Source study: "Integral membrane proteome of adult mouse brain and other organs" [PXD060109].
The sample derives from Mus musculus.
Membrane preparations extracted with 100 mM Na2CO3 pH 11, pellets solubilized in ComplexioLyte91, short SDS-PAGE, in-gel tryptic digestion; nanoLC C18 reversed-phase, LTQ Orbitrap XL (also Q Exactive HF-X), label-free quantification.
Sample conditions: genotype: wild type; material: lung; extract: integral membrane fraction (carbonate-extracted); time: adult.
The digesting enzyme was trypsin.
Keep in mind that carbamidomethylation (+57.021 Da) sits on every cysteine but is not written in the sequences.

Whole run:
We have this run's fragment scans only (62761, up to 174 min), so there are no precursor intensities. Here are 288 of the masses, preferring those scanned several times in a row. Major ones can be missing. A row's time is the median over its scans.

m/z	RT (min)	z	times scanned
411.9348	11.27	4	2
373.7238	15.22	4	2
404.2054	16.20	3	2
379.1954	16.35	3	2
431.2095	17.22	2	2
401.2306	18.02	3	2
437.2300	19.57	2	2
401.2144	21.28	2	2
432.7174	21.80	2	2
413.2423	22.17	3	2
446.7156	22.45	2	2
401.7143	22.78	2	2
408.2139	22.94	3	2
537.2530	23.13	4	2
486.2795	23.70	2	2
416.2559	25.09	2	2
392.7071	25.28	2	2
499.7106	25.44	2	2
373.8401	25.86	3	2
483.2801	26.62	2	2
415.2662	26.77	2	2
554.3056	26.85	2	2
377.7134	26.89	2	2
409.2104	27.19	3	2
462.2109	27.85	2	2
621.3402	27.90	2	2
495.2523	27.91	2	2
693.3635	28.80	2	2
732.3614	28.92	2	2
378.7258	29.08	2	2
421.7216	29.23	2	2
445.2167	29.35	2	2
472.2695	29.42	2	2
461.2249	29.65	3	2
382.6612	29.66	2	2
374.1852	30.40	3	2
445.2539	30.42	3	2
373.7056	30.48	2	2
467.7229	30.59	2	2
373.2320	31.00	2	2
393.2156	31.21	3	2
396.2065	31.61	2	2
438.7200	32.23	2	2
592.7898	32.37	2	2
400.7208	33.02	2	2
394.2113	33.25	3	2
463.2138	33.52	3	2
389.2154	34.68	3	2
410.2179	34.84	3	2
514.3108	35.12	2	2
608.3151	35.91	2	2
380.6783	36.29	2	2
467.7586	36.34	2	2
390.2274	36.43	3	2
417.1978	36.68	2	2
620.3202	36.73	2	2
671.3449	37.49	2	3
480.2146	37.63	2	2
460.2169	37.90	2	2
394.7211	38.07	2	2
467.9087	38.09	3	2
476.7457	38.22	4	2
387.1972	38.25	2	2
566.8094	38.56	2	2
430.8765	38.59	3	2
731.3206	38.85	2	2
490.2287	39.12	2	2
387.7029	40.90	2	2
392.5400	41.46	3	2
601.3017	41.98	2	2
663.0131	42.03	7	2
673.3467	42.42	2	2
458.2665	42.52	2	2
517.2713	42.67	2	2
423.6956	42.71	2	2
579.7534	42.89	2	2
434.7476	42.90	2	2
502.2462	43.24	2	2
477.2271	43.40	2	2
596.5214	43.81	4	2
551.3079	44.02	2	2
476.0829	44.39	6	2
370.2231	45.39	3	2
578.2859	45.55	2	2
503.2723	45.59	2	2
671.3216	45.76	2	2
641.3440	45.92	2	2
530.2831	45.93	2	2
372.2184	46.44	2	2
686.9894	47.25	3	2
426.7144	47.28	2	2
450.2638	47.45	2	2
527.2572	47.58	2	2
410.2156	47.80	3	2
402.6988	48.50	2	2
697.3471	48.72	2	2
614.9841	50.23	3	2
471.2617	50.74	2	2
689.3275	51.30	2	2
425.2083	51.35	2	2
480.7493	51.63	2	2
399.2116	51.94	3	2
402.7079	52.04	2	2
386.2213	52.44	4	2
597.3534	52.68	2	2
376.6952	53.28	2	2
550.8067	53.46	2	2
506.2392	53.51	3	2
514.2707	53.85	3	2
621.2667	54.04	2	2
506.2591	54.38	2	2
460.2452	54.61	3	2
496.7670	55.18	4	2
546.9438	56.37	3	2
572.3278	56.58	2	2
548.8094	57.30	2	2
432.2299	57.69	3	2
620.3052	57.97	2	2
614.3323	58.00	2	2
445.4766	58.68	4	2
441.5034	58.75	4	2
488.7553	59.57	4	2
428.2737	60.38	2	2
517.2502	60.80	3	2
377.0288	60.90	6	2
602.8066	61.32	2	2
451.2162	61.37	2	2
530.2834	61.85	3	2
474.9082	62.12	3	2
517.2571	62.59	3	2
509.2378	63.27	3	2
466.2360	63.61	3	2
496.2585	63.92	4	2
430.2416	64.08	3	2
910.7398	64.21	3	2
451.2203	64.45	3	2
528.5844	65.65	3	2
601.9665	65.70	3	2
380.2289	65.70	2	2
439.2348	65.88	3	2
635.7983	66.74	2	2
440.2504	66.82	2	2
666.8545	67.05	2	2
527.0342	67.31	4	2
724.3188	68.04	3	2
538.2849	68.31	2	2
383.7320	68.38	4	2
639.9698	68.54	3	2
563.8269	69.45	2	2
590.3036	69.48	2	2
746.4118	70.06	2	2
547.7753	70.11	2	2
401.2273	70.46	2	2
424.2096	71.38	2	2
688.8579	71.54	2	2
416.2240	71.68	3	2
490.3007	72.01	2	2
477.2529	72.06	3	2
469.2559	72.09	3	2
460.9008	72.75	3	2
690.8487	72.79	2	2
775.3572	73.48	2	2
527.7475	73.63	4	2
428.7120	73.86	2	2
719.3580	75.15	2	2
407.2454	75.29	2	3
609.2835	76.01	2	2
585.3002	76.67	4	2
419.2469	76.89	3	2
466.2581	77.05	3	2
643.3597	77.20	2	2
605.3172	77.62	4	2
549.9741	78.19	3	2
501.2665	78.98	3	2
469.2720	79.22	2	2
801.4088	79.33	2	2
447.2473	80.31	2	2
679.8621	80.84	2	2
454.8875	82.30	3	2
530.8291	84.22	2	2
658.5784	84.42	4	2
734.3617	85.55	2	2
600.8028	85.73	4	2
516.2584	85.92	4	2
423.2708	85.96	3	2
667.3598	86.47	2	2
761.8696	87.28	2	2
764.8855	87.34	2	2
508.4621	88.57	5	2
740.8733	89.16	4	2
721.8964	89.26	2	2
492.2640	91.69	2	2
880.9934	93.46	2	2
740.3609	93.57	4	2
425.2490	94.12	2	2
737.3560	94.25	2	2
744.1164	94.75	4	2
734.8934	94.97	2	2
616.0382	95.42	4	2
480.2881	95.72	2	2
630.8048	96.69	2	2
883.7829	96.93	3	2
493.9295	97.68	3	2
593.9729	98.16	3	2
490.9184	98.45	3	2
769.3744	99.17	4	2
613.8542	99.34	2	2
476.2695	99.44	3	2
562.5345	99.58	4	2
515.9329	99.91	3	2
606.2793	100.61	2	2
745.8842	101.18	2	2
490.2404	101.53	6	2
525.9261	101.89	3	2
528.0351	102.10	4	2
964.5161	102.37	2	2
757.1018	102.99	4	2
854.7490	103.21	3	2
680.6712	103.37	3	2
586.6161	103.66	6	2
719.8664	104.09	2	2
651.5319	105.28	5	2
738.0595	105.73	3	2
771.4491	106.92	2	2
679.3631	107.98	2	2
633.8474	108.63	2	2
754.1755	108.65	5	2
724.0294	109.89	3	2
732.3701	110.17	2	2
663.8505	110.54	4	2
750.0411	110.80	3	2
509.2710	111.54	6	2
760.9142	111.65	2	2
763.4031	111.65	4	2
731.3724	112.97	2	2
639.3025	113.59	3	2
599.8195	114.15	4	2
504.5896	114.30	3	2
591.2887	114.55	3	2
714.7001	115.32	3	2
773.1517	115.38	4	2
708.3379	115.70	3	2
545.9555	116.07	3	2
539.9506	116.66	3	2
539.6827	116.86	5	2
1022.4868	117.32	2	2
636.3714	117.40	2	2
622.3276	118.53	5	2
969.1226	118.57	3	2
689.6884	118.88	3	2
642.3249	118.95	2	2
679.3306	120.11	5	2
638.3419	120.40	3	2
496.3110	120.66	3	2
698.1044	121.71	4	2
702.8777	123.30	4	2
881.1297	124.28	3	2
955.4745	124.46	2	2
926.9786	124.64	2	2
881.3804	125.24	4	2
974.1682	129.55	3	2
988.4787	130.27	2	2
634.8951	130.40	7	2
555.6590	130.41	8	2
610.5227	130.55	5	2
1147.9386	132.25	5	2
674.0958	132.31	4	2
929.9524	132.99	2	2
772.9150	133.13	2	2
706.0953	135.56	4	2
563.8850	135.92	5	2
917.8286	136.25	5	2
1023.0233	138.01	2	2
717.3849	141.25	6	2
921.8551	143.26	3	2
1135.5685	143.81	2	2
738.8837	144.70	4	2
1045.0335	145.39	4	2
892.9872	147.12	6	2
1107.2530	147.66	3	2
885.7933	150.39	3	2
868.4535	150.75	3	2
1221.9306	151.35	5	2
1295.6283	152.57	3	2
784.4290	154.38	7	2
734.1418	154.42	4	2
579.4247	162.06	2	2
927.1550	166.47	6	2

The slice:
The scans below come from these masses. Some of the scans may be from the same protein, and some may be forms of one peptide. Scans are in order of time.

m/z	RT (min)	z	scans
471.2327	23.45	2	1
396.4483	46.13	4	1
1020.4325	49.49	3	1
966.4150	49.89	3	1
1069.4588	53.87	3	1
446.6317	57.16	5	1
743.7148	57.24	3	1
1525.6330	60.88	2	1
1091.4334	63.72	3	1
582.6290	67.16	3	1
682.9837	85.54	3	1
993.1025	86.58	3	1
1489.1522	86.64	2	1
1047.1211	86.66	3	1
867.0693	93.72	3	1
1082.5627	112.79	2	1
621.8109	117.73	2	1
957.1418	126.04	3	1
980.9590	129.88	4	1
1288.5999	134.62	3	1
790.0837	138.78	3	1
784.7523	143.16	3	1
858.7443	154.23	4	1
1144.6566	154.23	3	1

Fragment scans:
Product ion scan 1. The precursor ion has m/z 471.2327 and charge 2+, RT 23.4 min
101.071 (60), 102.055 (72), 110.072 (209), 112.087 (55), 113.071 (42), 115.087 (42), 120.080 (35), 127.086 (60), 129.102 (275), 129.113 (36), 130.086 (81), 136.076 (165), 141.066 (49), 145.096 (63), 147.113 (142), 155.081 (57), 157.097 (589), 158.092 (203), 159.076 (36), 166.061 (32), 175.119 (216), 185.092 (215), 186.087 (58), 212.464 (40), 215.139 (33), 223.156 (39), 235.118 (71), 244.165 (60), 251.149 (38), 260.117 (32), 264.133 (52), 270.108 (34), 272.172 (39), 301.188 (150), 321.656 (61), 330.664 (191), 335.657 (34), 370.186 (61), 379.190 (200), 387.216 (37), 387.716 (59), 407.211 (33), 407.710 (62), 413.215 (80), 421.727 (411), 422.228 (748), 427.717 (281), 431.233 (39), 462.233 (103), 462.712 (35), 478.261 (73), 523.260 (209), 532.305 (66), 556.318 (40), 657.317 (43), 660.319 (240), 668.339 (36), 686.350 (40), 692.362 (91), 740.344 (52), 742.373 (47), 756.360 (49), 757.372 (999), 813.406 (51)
Best hit: SPPHSNFR (very strong)
Source protein: Integrin alpha-M (Itgam, P05555)
Peak labels:
mz,ion
757.372,y6
157.097,a2
427.717,y7++
660.319,y5
175.119,y1
185.092,b2
110.072,imm. H
523.260,y4
158.092,y1-NH3
379.190,y6++
330.664,y5++
235.118,PH internal
370.186,y6-H2O++
321.656,y5-H2O++
112.087,imm. R-NH3
264.133,b3-H2O
740.344,y6-NH3
129.113,imm. R
120.080,imm. F

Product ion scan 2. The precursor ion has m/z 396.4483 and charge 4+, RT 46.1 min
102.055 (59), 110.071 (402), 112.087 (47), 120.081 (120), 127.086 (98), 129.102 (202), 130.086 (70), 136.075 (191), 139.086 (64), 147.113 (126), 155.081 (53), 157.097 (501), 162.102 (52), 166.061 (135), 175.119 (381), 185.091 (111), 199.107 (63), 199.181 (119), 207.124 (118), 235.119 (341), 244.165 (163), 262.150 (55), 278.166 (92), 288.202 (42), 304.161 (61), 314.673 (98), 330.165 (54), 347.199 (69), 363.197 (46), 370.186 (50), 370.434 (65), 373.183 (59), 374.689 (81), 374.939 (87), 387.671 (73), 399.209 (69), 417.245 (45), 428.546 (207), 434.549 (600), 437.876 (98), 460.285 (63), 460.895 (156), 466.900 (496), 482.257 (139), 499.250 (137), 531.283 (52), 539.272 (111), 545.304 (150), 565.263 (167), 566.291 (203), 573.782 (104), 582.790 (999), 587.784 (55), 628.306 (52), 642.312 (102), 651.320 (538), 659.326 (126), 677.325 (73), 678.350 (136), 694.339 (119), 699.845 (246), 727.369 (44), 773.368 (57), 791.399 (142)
Relative to scan 1, this peptide measures about 641.31 Da heavier. The peaks in common include scan 1's b2 and y1. Shifted by that mass, divided by the ion's charge: that scan's y5++ to 651.320 (y10++ here), y6++ to 699.845 (y11++ here).
Best hit: SPPHSNFRDQLER (very strong)
Source protein: Integrin alpha-M (Itgam, P05555)
Peak labels:
mz,ion
582.790,y9++
434.549,y10+++
651.320,y10++
157.097,a2
466.900,y11+++
110.071,imm. H
175.119,y1
235.119,PH internal
699.845,y11++
545.304,y4
482.257,y7++
499.250,y12+++
120.081,imm. F
207.124,PH-CO internal
539.272,y8++
185.091,b2
573.782,y9-H2O++
374.939,y12++++ M+1
374.689,y12++++
304.161,y2
102.055,imm. E
112.087,imm. R-NH3
417.245,y3

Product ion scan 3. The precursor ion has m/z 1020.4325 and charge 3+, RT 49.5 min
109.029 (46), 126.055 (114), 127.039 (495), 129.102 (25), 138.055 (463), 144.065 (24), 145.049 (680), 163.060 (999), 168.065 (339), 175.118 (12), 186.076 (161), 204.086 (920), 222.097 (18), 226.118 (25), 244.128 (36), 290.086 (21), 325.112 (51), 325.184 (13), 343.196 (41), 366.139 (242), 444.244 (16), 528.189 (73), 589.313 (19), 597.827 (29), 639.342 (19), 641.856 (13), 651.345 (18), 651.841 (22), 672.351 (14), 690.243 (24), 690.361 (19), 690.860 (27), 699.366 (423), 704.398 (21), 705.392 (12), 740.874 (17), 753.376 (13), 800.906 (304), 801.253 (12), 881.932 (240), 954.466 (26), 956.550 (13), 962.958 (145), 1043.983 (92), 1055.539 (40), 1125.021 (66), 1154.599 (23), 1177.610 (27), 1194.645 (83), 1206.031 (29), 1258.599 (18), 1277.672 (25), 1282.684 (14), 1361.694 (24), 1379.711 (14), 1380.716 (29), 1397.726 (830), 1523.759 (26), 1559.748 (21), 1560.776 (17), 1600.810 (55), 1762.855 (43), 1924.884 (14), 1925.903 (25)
Best hit: DKVTFIN(HexNAc2Hex9)TTR (strong)
Source protein: Integrin alpha-M (Itgam, P05555)
Peak labels:
mz,ion
204.086,ox HexNAc
1397.726,Y1
138.055,ox HexNAc fragment
699.366,Y1++
168.065,ox HexNAc-2H2O
800.906,Y2++
366.139,ox HexHexNAc
881.932,Y3++
186.076,ox HexNAc-H2O
962.958,Y4++
1043.983,Y5++
1194.645,Y0
528.189,ox Hex2HexNAc
1600.810,Y2
1762.855,Y3
343.196,b3
244.128,b2
597.827,Y0++
226.118,b2-H2O
144.065,ox HexNAc fragment
704.398,b6
444.244,b4
325.184,b3-H2O
175.118,y1

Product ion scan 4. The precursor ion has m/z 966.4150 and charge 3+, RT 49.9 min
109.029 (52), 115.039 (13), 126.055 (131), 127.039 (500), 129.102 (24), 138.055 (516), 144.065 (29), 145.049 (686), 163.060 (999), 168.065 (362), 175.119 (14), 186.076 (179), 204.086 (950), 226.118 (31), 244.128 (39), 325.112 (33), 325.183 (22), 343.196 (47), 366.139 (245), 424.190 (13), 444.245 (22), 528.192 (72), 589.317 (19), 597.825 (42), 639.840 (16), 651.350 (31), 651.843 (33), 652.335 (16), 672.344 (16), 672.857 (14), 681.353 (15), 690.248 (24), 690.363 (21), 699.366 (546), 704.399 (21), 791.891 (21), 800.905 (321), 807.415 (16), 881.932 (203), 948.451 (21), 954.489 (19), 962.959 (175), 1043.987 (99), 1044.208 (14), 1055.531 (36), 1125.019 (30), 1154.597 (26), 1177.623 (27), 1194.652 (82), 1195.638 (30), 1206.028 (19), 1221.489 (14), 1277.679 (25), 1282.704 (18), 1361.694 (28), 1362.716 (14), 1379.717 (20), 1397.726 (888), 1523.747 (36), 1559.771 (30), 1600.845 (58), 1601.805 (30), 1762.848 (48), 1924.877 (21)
Best hit: DKVTFIN(HexNAc2Hex8)TTR (strong)
Source protein: Integrin alpha-M (Itgam, P05555)
Peak labels:
mz,ion
204.086,ox HexNAc
1397.726,Y1
699.366,Y1++
138.055,ox HexNAc fragment
168.065,ox HexNAc-2H2O
800.905,Y2++
366.139,ox HexHexNAc
881.932,Y3++
186.076,ox HexNAc-H2O
962.959,Y4++
1043.987,Y5++
1194.652,Y0
528.192,ox Hex2HexNAc
1762.848,Y3
343.196,b3
597.825,Y0++
244.128,b2
226.118,b2-H2O
144.065,ox HexNAc fragment
325.183,b3-H2O
444.245,b4
704.399,b6
175.119,y1

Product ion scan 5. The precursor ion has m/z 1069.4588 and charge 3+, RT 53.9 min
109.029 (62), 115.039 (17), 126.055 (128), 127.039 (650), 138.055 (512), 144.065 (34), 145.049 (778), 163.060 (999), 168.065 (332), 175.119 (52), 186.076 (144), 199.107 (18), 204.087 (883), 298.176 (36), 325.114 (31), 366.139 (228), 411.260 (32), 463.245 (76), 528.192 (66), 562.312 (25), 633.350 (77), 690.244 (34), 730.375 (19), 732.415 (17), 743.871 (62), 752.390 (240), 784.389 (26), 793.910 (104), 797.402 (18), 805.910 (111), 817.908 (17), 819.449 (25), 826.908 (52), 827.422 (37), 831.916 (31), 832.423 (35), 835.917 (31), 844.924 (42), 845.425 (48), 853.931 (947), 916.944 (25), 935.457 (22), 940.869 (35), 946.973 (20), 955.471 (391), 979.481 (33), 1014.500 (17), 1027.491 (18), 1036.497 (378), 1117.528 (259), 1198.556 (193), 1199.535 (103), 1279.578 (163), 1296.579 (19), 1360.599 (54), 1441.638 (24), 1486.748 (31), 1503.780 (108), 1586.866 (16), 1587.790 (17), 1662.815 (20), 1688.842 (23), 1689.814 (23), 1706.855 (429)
Best hit: TPVLN(HexNAc2Hex8)CSVAVCKR (strong)
Source protein: Integrin alpha-M (Itgam, P05555)
Peak labels:
mz,ion
853.931,Y1++
204.087,ox HexNAc
138.055,ox HexNAc fragment
1706.855,Y1
955.471,Y2++
1036.497,Y3++
168.065,ox HexNAc-2H2O
1117.528,Y4++
752.390,Y0++
366.139,ox HexHexNAc
1198.556,Y5++
186.076,ox HexNAc-H2O
1503.780,Y0
633.350,y5
463.245,y3
528.192,ox Hex2HexNAc
175.119,y1
298.176,b3
144.065,ox HexNAc fragment
979.481,y8
411.260,b4
819.449,y7
562.312,y4
199.107,b2
732.415,y6

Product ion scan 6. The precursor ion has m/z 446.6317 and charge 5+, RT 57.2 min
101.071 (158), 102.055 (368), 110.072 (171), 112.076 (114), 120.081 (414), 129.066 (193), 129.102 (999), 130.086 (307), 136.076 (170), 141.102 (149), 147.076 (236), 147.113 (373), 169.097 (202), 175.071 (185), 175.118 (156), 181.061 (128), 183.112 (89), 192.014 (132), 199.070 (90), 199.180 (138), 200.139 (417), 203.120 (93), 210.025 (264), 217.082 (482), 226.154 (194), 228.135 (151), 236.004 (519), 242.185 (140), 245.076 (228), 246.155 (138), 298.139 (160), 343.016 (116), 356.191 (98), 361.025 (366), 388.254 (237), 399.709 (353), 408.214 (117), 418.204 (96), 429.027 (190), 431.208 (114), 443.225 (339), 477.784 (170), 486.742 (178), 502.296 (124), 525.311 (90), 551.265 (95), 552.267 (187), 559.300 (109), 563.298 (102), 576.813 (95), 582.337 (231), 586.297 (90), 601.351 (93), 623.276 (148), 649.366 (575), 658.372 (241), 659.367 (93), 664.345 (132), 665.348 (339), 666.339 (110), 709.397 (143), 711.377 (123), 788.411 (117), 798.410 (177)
Best hit: KPWFVKPAESSSSSEGHGALK (very strong)
Source protein: Integrin alpha-M (Itgam, P05555)
Peak labels:
mz,ion
129.102,y1-H2O
120.081,imm. F
147.113,y1
102.055,imm. E
399.709,y8++
443.225,y9++
130.086,y1-NH3
658.372,b5
388.254,y4
582.337,y6
226.154,b2
486.742,y10++
798.410,y8
110.072,imm. H
477.784,b8++
298.139,PAE internal
242.185,y2-H2O
664.345,b12-NH3++
711.377,y7
431.208,PWF internal
559.300,b4
356.191,y7++
576.813,b10-H2O++
525.311,y5

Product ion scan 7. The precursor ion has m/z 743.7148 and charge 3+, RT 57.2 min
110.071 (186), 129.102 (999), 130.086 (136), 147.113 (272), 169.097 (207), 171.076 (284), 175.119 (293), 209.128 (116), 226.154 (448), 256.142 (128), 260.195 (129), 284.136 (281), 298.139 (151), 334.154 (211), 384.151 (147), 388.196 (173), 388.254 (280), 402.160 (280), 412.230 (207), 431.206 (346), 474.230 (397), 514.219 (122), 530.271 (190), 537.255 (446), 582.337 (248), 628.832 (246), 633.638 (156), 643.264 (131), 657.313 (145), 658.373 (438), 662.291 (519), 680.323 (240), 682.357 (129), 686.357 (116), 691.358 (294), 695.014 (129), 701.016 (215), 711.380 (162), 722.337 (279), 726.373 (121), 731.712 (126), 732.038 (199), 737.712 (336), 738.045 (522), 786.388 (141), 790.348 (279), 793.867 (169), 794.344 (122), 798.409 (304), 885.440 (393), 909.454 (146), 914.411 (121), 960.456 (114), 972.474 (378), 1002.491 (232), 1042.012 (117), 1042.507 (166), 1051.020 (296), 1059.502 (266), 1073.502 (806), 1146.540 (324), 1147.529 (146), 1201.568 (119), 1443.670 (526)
Same neutral mass as scan 6, at another charge and at about the same time. The peaks in common include that scan's b2, b5, y1, y4, y6, y7 and y8.
Best hit: KPWFVKPAESSSSSEGHGALK (very strong)
Source protein: Integrin alpha-M (Itgam, P05555)
Peak labels:
mz,ion
129.102,y1-H2O
1443.670,y15
738.045,p-NH3+++
226.154,b2
658.373,b5
885.440,y9
972.474,y10
431.206,PWF internal
737.712,p-H2O+++
1146.540,y12
798.409,y8
1051.020,y20++
388.254,y4
722.337,y15++
147.113,y1
1059.502,y11
582.337,y6
1002.491,y19++
701.016,y20+++
334.154,WF internal
412.230,b3
169.097,PA internal
530.271,PWFV internal
110.071,imm. H
1042.507,y20-NH3++
711.380,y7
298.139,PAE internal
909.454,y18++
786.388,y16++
130.086,y1-NH3
260.195,y2
1042.012,b20++
209.128,b2-NH3

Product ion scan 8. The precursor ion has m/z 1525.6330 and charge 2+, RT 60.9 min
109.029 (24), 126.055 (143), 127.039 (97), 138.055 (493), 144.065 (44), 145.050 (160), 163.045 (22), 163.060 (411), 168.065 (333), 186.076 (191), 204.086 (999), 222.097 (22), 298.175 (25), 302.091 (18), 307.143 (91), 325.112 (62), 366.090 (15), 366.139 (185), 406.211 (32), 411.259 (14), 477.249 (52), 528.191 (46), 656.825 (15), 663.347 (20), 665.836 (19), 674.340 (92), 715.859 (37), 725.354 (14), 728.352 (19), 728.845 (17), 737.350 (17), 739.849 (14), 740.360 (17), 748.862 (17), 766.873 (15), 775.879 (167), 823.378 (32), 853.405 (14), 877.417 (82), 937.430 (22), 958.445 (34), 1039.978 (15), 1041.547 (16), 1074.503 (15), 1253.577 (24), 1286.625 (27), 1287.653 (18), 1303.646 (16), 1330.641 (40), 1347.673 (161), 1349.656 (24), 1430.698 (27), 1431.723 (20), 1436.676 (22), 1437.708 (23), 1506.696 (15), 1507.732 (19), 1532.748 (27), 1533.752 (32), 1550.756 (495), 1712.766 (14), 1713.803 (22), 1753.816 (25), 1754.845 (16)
Best hit: TPVLN(HexNAc2Hex8)CSVAVCK (strong)
Source protein: Integrin alpha-M (Itgam, P05555)
Peak labels:
mz,ion
204.086,ox HexNAc
1550.756,Y1
138.055,ox HexNAc fragment
168.065,ox HexNAc-2H2O
186.076,ox HexNAc-H2O
366.139,ox HexHexNAc
775.879,Y1++
1347.673,Y0
674.340,Y0++
307.143,y2
877.417,Y2++
477.249,y4
528.191,ox Hex2HexNAc
144.065,ox HexNAc fragment
958.445,Y3++
823.378,y7
406.211,y3
298.175,b3
1753.816,Y2
663.347,y6
1041.547,b10
411.259,b4

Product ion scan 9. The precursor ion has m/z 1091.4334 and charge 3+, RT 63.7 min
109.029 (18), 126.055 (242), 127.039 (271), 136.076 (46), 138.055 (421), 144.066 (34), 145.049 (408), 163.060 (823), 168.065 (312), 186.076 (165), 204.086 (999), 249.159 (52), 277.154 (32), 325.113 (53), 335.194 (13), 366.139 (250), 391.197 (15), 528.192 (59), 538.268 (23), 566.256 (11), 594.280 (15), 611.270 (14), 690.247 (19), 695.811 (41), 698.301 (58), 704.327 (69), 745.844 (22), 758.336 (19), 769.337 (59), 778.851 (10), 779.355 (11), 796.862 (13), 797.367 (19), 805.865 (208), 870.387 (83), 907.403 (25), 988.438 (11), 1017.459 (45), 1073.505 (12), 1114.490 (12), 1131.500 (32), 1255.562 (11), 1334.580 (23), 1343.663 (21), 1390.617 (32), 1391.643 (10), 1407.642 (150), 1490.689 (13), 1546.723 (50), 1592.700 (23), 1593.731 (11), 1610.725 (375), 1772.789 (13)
Best hit: YLN(HexNAc2Hex9)FTASEM(ox)TSK (strong)
Source protein: Integrin alpha-M (Itgam, P05555)
Peak labels:
mz,ion
204.086,ox HexNAc
138.055,ox HexNAc fragment
1610.725,Y1
168.065,ox HexNAc-2H2O
366.139,ox HexHexNAc
805.865,Y1++
186.076,ox HexNAc-H2O
1407.642,Y0
870.387,y8
704.327,Y0++
769.337,y7
528.192,ox Hex2HexNAc
698.301,y6
249.159,a2
136.076,imm. Y
1017.459,y9
144.066,ox HexNAc fragment
277.154,b2
1131.500,y10
907.403,Y2++
538.268,b4
391.197,b3
611.270,y5
335.194,y3
1114.490,y10-NH3
566.256,y10++
988.438,Y3++

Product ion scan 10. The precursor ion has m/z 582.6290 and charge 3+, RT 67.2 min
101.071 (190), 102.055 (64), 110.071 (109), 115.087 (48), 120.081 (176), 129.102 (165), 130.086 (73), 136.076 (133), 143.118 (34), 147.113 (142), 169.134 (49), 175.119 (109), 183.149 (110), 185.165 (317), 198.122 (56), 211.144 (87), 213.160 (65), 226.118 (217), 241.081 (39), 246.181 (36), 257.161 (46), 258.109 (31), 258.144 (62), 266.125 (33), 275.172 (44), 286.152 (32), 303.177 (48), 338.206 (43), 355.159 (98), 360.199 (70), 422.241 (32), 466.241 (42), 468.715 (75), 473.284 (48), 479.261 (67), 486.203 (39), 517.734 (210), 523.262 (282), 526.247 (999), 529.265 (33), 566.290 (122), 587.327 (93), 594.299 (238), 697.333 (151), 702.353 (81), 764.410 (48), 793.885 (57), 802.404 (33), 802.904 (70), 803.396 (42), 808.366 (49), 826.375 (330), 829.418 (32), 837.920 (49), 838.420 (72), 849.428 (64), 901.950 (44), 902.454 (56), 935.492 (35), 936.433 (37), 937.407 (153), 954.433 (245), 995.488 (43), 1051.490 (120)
Best hit: VIQHQYQFN(deam)NLGQR (moderate)
Source protein: Integrin alpha-M (Itgam, P05555), if the peptide is right
Peak labels:
mz,ion
185.165,a2
101.071,imm. Q
120.081,imm. F
136.076,imm. Y
175.119,y1
110.071,imm. H
587.327,y5
702.353,y6
360.199,y3
213.160,b2
849.428,y7
473.284,y4
303.177,y2
286.152,y2-NH3

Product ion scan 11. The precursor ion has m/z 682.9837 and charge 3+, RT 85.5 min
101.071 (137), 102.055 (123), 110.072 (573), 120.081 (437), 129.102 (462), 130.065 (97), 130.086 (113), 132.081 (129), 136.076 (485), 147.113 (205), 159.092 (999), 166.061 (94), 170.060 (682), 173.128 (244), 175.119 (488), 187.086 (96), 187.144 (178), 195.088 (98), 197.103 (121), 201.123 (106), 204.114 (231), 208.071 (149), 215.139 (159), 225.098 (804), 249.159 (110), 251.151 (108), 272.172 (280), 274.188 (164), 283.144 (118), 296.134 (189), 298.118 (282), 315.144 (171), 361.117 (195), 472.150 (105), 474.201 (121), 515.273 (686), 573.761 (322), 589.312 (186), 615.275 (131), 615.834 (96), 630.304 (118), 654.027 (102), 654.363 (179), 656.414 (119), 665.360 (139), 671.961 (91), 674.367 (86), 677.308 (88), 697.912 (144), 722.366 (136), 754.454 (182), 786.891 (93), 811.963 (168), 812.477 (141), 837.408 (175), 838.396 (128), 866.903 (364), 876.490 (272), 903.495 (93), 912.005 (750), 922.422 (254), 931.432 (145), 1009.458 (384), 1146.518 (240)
Best hit: WQCEALLHGDQGHPWGR (very strong)
Source protein: Integrin alpha-M (Itgam, P05555)
Peak labels:
mz,ion
159.092,imm. W
515.273,y4
110.072,imm. H
175.119,y1
1009.458,y9
866.903,y15++
573.761,y10++
298.118,b2-NH3
922.422,y16-NH3++
1146.518,y10
361.117,CEA internal
837.408,y7
315.144,b2
101.071,imm. Q
722.366,y13++
102.055,imm. E
474.201,CEAL internal
630.304,y11++
786.891,y14++
677.308,p-NH3+++

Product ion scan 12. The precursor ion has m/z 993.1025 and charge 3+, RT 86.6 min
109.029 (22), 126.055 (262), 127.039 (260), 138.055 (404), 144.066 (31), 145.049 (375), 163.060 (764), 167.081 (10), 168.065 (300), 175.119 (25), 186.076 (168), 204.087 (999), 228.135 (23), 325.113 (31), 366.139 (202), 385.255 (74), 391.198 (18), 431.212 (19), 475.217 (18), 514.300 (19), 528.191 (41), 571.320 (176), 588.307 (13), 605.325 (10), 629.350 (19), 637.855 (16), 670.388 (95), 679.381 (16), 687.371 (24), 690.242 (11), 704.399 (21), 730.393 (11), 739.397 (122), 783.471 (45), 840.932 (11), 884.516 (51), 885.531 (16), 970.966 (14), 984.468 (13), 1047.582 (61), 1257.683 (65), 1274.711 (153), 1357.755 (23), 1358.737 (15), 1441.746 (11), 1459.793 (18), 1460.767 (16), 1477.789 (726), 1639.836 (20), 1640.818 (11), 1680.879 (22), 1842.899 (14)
Best hit: LN(HexNAc2Hex8)YTLVGEPLR (strong)
Source protein: Integrin alpha-M (Itgam, P05555)
Peak labels:
mz,ion
204.087,ox HexNAc
1477.789,Y1
138.055,ox HexNAc fragment
168.065,ox HexNAc-2H2O
366.139,ox HexHexNAc
571.320,y5
186.076,ox HexNAc-H2O
1274.711,Y0
739.397,Y1++
670.388,y6
385.255,y3
1047.582,y9
884.516,y8
783.471,y7
528.191,ox Hex2HexNAc
144.066,ox HexNAc fragment
175.119,y1
687.371,b6-NH3
228.135,b2
1680.879,Y2
704.399,b6
514.300,y4
391.198,b3
475.217,b4-NH3
637.855,Y0++
588.307,b5-NH3
840.932,Y2++
605.325,b5

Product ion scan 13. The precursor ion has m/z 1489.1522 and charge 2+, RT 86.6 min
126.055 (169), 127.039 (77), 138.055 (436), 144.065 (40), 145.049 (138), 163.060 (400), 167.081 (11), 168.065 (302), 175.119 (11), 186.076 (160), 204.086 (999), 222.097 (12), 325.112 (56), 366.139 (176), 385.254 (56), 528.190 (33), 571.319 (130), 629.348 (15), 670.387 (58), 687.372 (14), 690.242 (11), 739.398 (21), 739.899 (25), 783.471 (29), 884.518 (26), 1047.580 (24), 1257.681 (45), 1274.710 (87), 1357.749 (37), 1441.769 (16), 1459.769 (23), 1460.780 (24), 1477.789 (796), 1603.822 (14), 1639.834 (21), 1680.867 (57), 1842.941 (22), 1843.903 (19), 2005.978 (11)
Best hit: LN(HexNAc2Hex8)YTLVGEPLR (strong)
Source protein: Integrin alpha-M (Itgam, P05555)
Peak labels:
mz,ion
204.086,ox HexNAc
1477.789,Y1
138.055,ox HexNAc fragment
168.065,ox HexNAc-2H2O
366.139,ox HexHexNAc
186.076,ox HexNAc-H2O
571.319,y5
1274.710,Y0
670.387,y6
1680.867,Y2
385.254,y3
144.065,ox HexNAc fragment
528.190,ox Hex2HexNAc
783.471,y7
884.518,y8
739.899,Y1++ M+1
1047.580,y9
739.398,Y1++
687.372,b6-NH3
175.119,y1

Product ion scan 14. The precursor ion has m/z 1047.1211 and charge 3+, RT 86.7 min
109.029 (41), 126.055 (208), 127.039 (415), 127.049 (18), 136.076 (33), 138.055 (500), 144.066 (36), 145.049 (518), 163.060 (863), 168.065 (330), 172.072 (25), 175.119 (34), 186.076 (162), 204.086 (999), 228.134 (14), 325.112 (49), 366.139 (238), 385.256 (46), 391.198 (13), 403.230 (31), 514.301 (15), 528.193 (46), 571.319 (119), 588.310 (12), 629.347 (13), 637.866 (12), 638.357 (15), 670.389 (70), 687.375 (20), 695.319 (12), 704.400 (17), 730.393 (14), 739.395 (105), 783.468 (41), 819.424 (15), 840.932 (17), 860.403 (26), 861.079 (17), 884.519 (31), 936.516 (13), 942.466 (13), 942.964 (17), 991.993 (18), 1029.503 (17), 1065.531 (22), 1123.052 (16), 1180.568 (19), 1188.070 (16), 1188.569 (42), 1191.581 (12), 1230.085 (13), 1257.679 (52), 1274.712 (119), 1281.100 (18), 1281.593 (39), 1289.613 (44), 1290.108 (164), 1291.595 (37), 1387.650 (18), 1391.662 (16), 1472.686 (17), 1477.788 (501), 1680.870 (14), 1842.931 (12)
Best hit: LN(HexNAc2Hex9)YTLVGEPLR (strong)
Source protein: Integrin alpha-M (Itgam, P05555)
Peak labels:
mz,ion
204.086,ox HexNAc
1477.788,Y1
138.055,ox HexNAc fragment
168.065,ox HexNAc-2H2O
366.139,ox HexHexNAc
186.076,ox HexNAc-H2O
571.319,y5
1274.712,Y0
739.395,Y1++
670.389,y6
385.256,y3
528.193,ox Hex2HexNAc
783.468,y7
144.066,ox HexNAc fragment
175.119,y1
136.076,imm. Y
884.519,y8
687.375,b6-NH3
840.932,Y2++
704.400,b6
514.301,y4
1680.870,Y2
228.134,b2
391.198,b3
1842.931,Y3

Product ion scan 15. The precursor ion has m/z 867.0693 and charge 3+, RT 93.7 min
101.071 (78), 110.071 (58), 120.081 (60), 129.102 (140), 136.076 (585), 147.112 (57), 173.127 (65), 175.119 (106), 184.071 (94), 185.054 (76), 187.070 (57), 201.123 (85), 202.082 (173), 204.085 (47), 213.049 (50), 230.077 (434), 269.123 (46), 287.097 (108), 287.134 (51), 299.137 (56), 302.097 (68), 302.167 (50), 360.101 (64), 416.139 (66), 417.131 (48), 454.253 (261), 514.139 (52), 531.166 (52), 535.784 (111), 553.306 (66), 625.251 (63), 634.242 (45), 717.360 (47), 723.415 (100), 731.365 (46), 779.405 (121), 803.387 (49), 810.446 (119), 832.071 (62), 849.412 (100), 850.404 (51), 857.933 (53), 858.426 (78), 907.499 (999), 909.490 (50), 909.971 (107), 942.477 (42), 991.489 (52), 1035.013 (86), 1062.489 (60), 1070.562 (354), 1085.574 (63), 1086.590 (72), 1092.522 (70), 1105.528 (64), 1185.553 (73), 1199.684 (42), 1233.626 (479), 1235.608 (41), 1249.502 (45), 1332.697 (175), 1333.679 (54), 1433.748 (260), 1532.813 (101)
Best hit: NDGEDSYGTQVTVYYPSGLSYRK (very strong)
Source protein: Integrin alpha-M (Itgam, P05555)
Peak labels:
mz,ion
907.499,y8
136.076,imm. Y
1233.626,y10
230.077,b2
1070.562,y9
454.253,y8++
1433.748,y12
1332.697,y11
202.082,a2
129.102,y1-H2O
810.446,y7
535.784,y9++
287.097,b3
909.971,y16++
1532.813,y13
723.415,y6
1035.013,y18++
201.123,VT internal
101.071,imm. Q
1185.553,y21++
1092.522,y19++
302.097,DGE internal
416.139,b4
553.306,y4
173.127,VT-CO internal
187.070,GE internal
147.112,y1
514.139,b5-NH3
991.489,y17++
531.166,b5
287.134,GTQ internal
213.049,b2-NH3
717.360,y12++
269.123,GTQ-H2O internal
1249.502,b12-H2O

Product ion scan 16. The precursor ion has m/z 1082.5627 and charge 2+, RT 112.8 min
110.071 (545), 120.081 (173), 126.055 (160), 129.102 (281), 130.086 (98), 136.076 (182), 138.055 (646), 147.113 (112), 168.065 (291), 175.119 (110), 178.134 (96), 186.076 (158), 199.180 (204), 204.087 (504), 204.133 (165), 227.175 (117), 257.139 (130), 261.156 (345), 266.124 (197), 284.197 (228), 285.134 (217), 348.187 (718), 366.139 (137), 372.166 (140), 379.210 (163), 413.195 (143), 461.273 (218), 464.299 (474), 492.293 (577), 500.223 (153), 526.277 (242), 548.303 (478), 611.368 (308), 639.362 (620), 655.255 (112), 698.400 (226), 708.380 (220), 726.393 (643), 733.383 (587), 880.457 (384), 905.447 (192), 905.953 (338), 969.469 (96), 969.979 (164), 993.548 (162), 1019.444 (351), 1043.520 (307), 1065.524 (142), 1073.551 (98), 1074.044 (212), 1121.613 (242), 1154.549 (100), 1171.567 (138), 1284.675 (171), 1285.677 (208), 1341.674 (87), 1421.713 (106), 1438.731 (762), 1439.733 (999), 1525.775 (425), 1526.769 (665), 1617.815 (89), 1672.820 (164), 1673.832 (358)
Best hit: IIGAHFSPGLQYFGQSLSGGK (very strong)
Source protein: Integrin alpha-M (Itgam, P05555)
Peak labels:
mz,ion
1439.733,y14 M+1
1438.731,y14
348.187,y4
1526.769,y15 M+1
726.393,b7
639.362,b6
733.383,y8
492.293,b5
110.071,imm. H
548.303,y6
464.299,a5
1525.775,y15
880.457,b9
261.156,y3
905.953,y17++ M+1
611.368,a6
1043.520,y10
129.102,y1-H2O
1121.613,b11
284.197,b3
698.400,a7
708.380,b7-H2O
461.273,y5
285.134,HF internal
1074.044,p-NH3++
1285.677,b12 M+1
199.180,a2
266.124,GAH internal
905.447,y17++
136.076,imm. Y
120.081,imm. F
1284.675,b12
204.133,y2
1672.820,y16
969.979,y19++ M+1
379.210,IGAH internal
993.548,b10
413.195,GAHF internal
372.166,HFS internal
1171.567,y11
257.139,HF-CO internal
227.175,b2
147.113,y1
1421.713,y14-NH3
1154.549,y11-NH3
1073.551,p-H2O++
130.086,y1-NH3
969.469,y19++
1341.674,y13

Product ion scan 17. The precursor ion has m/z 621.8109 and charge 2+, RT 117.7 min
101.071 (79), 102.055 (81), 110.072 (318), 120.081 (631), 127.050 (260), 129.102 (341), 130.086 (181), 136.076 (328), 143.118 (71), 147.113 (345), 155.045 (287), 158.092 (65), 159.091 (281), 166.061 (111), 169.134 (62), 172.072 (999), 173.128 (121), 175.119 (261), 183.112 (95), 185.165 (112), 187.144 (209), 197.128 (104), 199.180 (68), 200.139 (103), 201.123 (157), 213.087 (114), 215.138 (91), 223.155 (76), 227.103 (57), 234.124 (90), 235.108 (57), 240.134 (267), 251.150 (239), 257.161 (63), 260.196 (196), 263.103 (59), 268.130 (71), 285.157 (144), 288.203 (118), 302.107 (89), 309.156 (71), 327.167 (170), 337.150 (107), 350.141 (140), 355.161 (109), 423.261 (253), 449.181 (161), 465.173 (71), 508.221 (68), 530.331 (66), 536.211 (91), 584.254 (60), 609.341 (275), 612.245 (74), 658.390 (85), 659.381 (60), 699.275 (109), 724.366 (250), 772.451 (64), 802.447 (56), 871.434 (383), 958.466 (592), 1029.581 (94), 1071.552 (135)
Best hit: GNLSFDWYIK (very strong)
Source protein: Integrin alpha-M (Itgam, P05555)
Peak labels:
mz,ion
172.072,b2
120.081,imm. F
958.466,y7
871.434,y6
147.113,y1
129.102,y1-H2O
136.076,imm. Y
155.045,b2-NH3
159.091,imm. W
609.341,y4
423.261,y3
724.366,y5
260.196,y2
130.086,y1-NH3
449.181,FDW internal
201.123,LS internal
285.157,b3
1071.552,y8
173.128,LS-CO internal
355.161,b4-NH3
183.112,LS-H2O internal
536.211,SFDW internal
612.245,FDWY internal
268.130,b3-NH3
465.173,DWY internal
257.161,a3
263.103,FD internal
235.108,SF internal

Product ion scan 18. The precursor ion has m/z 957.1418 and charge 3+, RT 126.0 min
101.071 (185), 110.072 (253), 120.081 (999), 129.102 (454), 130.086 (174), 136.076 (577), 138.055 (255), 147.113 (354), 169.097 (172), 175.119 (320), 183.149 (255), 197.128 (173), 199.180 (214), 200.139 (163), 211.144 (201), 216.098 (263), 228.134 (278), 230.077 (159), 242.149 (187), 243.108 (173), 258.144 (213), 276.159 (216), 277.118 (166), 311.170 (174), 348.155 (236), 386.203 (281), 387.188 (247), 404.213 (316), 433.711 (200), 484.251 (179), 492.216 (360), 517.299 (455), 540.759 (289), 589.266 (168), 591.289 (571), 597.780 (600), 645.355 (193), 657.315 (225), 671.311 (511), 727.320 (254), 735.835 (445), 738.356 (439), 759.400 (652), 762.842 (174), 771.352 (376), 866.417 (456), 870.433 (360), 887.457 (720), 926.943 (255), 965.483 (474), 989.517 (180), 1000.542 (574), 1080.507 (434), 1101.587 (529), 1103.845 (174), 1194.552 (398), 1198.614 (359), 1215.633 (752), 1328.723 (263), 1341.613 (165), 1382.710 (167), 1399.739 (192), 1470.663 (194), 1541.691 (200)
Best hit: PAGEHVFQVDNFEALNTIQNQLQEK (very strong)
Source protein: Integrin alpha-M (Itgam, P05555)
Peak labels:
mz,ion
120.081,imm. F
1215.633,y10
887.457,y7
759.400,y6
597.780,b11++
1000.542,y8
591.289,b6
1101.587,y9
671.311,b12++
965.483,b9
866.417,b8
517.299,y4
129.102,y1-H2O
735.835,b13++
738.356,b7
1080.507,b10
1194.552,b11
771.352,b14++
870.433,y7-NH3
492.216,b5
1198.614,y10-NH3
147.113,y1
404.213,y3
540.759,b10++
386.203,y3-H2O
228.134,QV internal
1328.723,y11
216.098,NT internal
727.320,b13-NH3++
110.072,imm. H
387.188,y3-NH3
348.155,FEA internal
276.159,y2
258.144,y2-H2O
1541.691,b14
433.711,b8++
1470.663,b13
645.355,y5
1399.739,y12
242.149,IQ internal
101.071,imm. Q
484.251,IQNQ internal
130.086,y1-NH3
762.842,b14-NH3++
243.108,QN internal
169.097,b2
589.266,b11-NH3++
277.118,FE internal
1341.613,b12
200.139,QV-CO internal
230.077,DN internal

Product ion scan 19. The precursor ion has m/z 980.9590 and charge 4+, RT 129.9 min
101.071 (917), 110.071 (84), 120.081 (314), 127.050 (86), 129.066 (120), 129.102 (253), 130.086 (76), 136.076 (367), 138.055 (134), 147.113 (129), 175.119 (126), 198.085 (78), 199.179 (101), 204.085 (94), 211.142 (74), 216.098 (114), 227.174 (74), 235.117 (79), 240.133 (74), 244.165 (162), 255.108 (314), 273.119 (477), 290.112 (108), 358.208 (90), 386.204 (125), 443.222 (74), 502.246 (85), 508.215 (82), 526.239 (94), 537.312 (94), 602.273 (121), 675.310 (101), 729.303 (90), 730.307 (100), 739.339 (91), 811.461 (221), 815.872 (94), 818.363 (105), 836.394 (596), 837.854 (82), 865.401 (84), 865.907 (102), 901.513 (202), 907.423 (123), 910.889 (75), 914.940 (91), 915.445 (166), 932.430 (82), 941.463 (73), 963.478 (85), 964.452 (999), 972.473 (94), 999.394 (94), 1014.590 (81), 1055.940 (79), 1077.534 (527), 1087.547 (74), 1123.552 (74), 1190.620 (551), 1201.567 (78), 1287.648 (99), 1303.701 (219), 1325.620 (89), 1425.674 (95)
Best hit: unassigned

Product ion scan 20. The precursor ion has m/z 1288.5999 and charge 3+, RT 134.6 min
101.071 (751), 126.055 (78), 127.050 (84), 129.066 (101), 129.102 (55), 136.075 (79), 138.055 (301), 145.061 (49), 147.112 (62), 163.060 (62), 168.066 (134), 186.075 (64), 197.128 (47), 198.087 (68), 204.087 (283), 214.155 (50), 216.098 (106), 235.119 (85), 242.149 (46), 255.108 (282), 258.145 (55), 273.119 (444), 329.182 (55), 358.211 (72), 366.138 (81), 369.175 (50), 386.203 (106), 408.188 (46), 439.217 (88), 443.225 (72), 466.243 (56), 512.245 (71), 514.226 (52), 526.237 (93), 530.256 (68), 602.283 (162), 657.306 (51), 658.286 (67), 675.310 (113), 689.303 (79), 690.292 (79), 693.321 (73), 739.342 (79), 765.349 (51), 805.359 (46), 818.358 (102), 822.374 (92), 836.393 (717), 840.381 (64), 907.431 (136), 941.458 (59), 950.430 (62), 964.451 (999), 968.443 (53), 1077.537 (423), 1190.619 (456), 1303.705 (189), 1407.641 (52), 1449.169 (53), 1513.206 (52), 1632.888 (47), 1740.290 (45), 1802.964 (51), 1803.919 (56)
Best hit: GSQIGSYFGASLCSVDMDADGNTNLILIGAPHYYEK (very strong)
Source protein: Integrin alpha-M (Itgam, P05555)
Peak labels:
mz,ion
964.451,y8
101.071,imm. Q
836.393,y6
1190.619,y10
273.119,b3
1077.537,y9
255.108,b3-H2O
1303.705,y11
602.283,y4
907.431,y7
675.310,b7-H2O
386.203,b4
216.098,SQ internal
129.066,GA internal
822.374,b8-H2O
439.217,y3
235.119,PH internal
127.050,b2-H2O
690.292,PHYYE internal
739.342,y5
136.075,imm. Y
693.321,b7
443.225,b5
358.211,a4
512.245,b6-H2O
198.087,SQ-H2O internal
530.256,b6
840.381,b8
950.430,b10-H2O
147.112,y1
258.145,y2-H2O
329.182,SQI internal
129.102,y1-H2O
968.443,b10
369.175,b4-NH3
214.155,QI-CO internal
145.061,b2
242.149,QI internal

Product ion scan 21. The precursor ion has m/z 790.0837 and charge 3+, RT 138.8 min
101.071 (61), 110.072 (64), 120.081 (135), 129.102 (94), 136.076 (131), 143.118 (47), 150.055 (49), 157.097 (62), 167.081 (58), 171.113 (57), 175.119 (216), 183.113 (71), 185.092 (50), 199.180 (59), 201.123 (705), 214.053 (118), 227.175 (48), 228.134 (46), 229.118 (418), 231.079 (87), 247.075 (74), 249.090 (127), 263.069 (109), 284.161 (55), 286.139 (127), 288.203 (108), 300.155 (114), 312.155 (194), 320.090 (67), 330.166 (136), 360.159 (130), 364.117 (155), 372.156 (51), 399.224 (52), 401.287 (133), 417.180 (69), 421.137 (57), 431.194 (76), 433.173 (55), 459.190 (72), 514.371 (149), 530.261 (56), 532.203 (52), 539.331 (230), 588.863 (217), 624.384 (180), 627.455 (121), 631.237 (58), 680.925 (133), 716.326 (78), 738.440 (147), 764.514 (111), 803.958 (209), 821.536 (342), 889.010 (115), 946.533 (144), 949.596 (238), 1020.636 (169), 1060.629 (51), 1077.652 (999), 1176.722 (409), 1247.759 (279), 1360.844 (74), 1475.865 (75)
Best hit: DLTM(ox)DGLMDLAVGAQGHLLLLR (very strong)
Source protein: Integrin alpha-M (Itgam, P05555)
Peak labels:
mz,ion
1077.652,y10
201.123,a2
229.118,b2
1176.722,y11
821.536,y7
1247.759,y12
949.596,y8
539.331,y10++
588.863,y11++
175.119,y1
803.958,y15++
312.155,b3-H2O
624.384,y12++
1020.636,y9
364.117,TM(ox)D internal
514.371,y4
738.440,y14++
946.533,y18++
330.166,b3
401.287,y3
680.925,y13++
360.159,LMD internal
249.090,TM(ox) internal
286.139,DGL internal
627.455,y5
889.010,y17++
300.155,DLA internal
764.514,y6
263.069,M(ox)D internal
288.203,y2
129.102,VG-CO internal
231.079,TM(ox)-H2O internal
431.194,MDLA internal
1475.865,y14
247.075,MD internal
1360.844,y13
459.190,b4-H2O
417.180,DGLM internal
320.090,M(ox)DG internal
110.072,imm. H
157.097,VG internal
101.071,imm. Q
199.180,LL-CO internal
631.237,b6-H2O
171.113,GL internal
421.137,TM(ox)DG internal
433.173,M(ox)DGL internal
399.224,DLAV internal
1060.629,y10-NH3
227.175,LL internal
143.118,GL-CO internal
228.134,AVG internal

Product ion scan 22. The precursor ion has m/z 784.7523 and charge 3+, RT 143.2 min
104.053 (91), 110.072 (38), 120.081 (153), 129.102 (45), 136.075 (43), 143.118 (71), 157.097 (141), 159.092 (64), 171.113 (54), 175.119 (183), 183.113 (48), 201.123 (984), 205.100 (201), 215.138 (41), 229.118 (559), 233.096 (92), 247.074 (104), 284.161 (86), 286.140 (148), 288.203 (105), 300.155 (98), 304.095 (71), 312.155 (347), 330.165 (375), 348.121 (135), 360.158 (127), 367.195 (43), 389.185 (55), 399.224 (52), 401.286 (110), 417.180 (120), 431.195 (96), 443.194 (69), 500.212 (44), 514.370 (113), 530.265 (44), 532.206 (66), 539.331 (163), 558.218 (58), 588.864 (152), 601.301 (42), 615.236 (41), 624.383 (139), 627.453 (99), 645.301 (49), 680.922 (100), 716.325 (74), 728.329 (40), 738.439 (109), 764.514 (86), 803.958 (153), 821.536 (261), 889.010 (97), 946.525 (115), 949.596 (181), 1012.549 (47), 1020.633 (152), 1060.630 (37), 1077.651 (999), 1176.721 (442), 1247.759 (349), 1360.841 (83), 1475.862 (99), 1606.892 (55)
Against scan 21, this peptide measures about 15.99 Da lighter. The peaks in common include scan 21's y12++, y13, y13++, y14, y14++, y15++, y17++ and y18++.
Best hit: DLTMDGLMDLAVGAQGHLLLLR (very strong)
Source protein: Integrin alpha-M (Itgam, P05555)
Peak labels:
mz,ion
1077.651,y10
201.123,a2
229.118,b2
1176.721,y11
330.165,b3
1247.759,y12
312.155,b3-H2O
821.536,y7
205.100,TM-CO internal
175.119,y1
949.596,y8
539.331,y10++
803.958,y15++
588.864,y11++
1020.633,y9
286.140,DGL internal
157.097,VG internal
624.383,y12++
348.121,TMD internal
360.158,LMD internal
417.180,MDGL internal
946.525,y18++
514.370,y4
401.286,y3
738.439,y14++
288.203,y2
247.074,MD internal
680.922,y13++
1475.862,y14
627.453,y5
300.155,DLA internal
889.010,y17++
431.195,MDLA internal
233.096,TM internal
104.053,imm. M
764.514,y6
1360.841,y13
143.118,GL-CO internal
304.095,MDG internal
443.194,b4-H2O
558.218,b5-H2O
171.113,GL internal
399.224,DLAV internal
129.102,VG-CO internal
215.138,LT internal
728.329,b7-H2O
110.072,imm. H
1060.630,y10-NH3

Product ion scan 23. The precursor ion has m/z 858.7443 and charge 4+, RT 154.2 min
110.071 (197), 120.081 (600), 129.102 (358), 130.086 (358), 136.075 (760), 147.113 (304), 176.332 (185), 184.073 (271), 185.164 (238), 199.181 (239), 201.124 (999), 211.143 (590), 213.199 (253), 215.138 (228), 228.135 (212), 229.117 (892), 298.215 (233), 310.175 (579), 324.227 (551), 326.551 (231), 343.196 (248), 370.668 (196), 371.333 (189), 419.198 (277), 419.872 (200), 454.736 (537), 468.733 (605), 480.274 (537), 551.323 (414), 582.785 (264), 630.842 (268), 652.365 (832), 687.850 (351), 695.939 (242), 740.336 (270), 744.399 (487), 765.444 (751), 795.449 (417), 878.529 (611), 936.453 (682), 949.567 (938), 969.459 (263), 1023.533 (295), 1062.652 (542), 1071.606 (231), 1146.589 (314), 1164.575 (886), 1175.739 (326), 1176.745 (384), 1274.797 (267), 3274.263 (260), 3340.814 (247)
Best hit: VEPYEVHNPVPLIVGSSIGGLVLLALITAGLYK (strong)
Source protein: Integrin alpha-M (Itgam, P05555)
Peak labels:
mz,ion
201.124,a2
949.567,y9
229.117,b2
1164.575,b10
652.365,y6
136.075,imm. Y
765.444,y7
878.529,y8
211.143,PL internal
310.175,y2
324.227,PLI internal
1062.652,y10
480.274,y4
744.399,b13++
551.323,y5
1176.745,y11 M+1
129.102,y1-H2O
130.086,y1-NH3
687.850,b12++
1175.739,y11
147.113,y1
740.336,PYEVHN internal
1274.797,y12
582.785,b10++
343.196,ITAG internal
215.138,IT internal
228.135,IGG internal
110.071,imm. H

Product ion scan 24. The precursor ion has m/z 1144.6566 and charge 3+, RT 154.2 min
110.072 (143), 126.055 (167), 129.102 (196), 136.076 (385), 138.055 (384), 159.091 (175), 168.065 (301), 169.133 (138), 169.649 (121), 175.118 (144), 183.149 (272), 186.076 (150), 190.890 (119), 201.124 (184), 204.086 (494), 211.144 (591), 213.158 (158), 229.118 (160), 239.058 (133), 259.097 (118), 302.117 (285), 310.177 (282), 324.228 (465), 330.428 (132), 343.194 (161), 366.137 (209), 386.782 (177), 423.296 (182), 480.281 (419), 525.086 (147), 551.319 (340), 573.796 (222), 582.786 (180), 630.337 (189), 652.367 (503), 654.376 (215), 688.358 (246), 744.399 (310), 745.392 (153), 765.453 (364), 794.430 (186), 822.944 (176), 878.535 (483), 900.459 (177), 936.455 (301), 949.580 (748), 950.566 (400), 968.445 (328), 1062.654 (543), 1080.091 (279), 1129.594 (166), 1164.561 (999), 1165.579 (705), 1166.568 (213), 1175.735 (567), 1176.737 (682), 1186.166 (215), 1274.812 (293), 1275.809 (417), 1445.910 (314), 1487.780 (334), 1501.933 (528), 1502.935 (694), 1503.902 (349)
The same neutral mass as scan 23, in a different charge state and at about the same time. The peaks in common include that scan's y5, y6, y7, y8, y9, y10, y11 and y12.
Best hit: VEPYEVHNPVPLIVGSSIGGLVLLALITAGLYK (strong)
Source protein: Integrin alpha-M (Itgam, P05555)
Peak labels:
mz,ion
1164.561,b10
949.580,y9
1502.935,y15 M+1
1176.737,y11 M+1
211.144,PL internal
1175.735,y11
1062.654,y10
1501.933,y15
652.367,y6
878.535,y8
324.228,PLI internal
480.281,y4
1275.809,y12 M+1
136.076,imm. Y
765.453,y7
551.319,y5
1487.780,b13
968.445,b8
744.399,b13++
1274.812,y12
310.177,y2
183.149,PL-CO internal
129.102,y1-H2O
201.124,a2
423.296,VPLI internal
582.786,b10++
900.459,b17-H2O++
229.118,b2
213.158,IV internal
110.072,imm. H

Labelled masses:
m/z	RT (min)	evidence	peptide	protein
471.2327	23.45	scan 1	SPPHSNFR	Itgam
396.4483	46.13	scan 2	SPPHSNFRDQLER	Itgam
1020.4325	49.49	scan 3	DKVTFIN(HexNAc2Hex9)TTR	Itgam
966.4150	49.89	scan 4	DKVTFIN(HexNAc2Hex8)TTR	Itgam
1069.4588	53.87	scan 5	TPVLN(HexNAc2Hex8)CSVAVCKR	Itgam
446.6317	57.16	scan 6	KPWFVKPAESSSSSEGHGALK	Itgam
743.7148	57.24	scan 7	KPWFVKPAESSSSSEGHGALK	Itgam
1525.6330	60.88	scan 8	TPVLN(HexNAc2Hex8)CSVAVCK	Itgam
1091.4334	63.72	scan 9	YLN(HexNAc2Hex9)FTASEM(ox)TSK	Itgam
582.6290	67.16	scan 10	VIQHQYQFN(deam)NLGQR (uncertain)	Itgam, if the peptide is right
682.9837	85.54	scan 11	WQCEALLHGDQGHPWGR	Itgam
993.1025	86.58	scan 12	LN(HexNAc2Hex8)YTLVGEPLR	Itgam
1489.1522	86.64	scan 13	LN(HexNAc2Hex8)YTLVGEPLR	Itgam
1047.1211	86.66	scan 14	LN(HexNAc2Hex9)YTLVGEPLR	Itgam
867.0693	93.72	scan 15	NDGEDSYGTQVTVYYPSGLSYRK	Itgam
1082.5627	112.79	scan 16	IIGAHFSPGLQYFGQSLSGGK	Itgam
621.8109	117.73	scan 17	GNLSFDWYIK	Itgam
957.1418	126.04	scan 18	PAGEHVFQVDNFEALNTIQNQLQEK	Itgam
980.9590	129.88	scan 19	unlabelled	-
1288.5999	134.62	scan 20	GSQIGSYFGASLCSVDMDADGNTNLILIGAPHYYEK	Itgam
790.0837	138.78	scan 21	DLTM(ox)DGLMDLAVGAQGHLLLLR	Itgam
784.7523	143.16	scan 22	DLTMDGLMDLAVGAQGHLLLLR	Itgam
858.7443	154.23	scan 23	VEPYEVHNPVPLIVGSSIGGLVLLALITAGLYK	Itgam
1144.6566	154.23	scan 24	VEPYEVHNPVPLIVGSSIGGLVLLALITAGLYK	Itgam

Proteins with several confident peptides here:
- Scans 1, 2, 3, 4, 5, 6, 7, 8, 9, 11, 12, 13, 14, 15, 16, 17, 18, 20, 21, 22, 23 and 24: 16 peptides of Integrin alpha-M (Itgam, P05555). These scans cover residues 307-331, 385-394, 450-485, 503-519, 571-613, 733-743, 808-830, 841-861, 939-950, 1005-1030, 1050-1059 and 1098-1130 of its 1153 residues. Scan 10 may belong here too.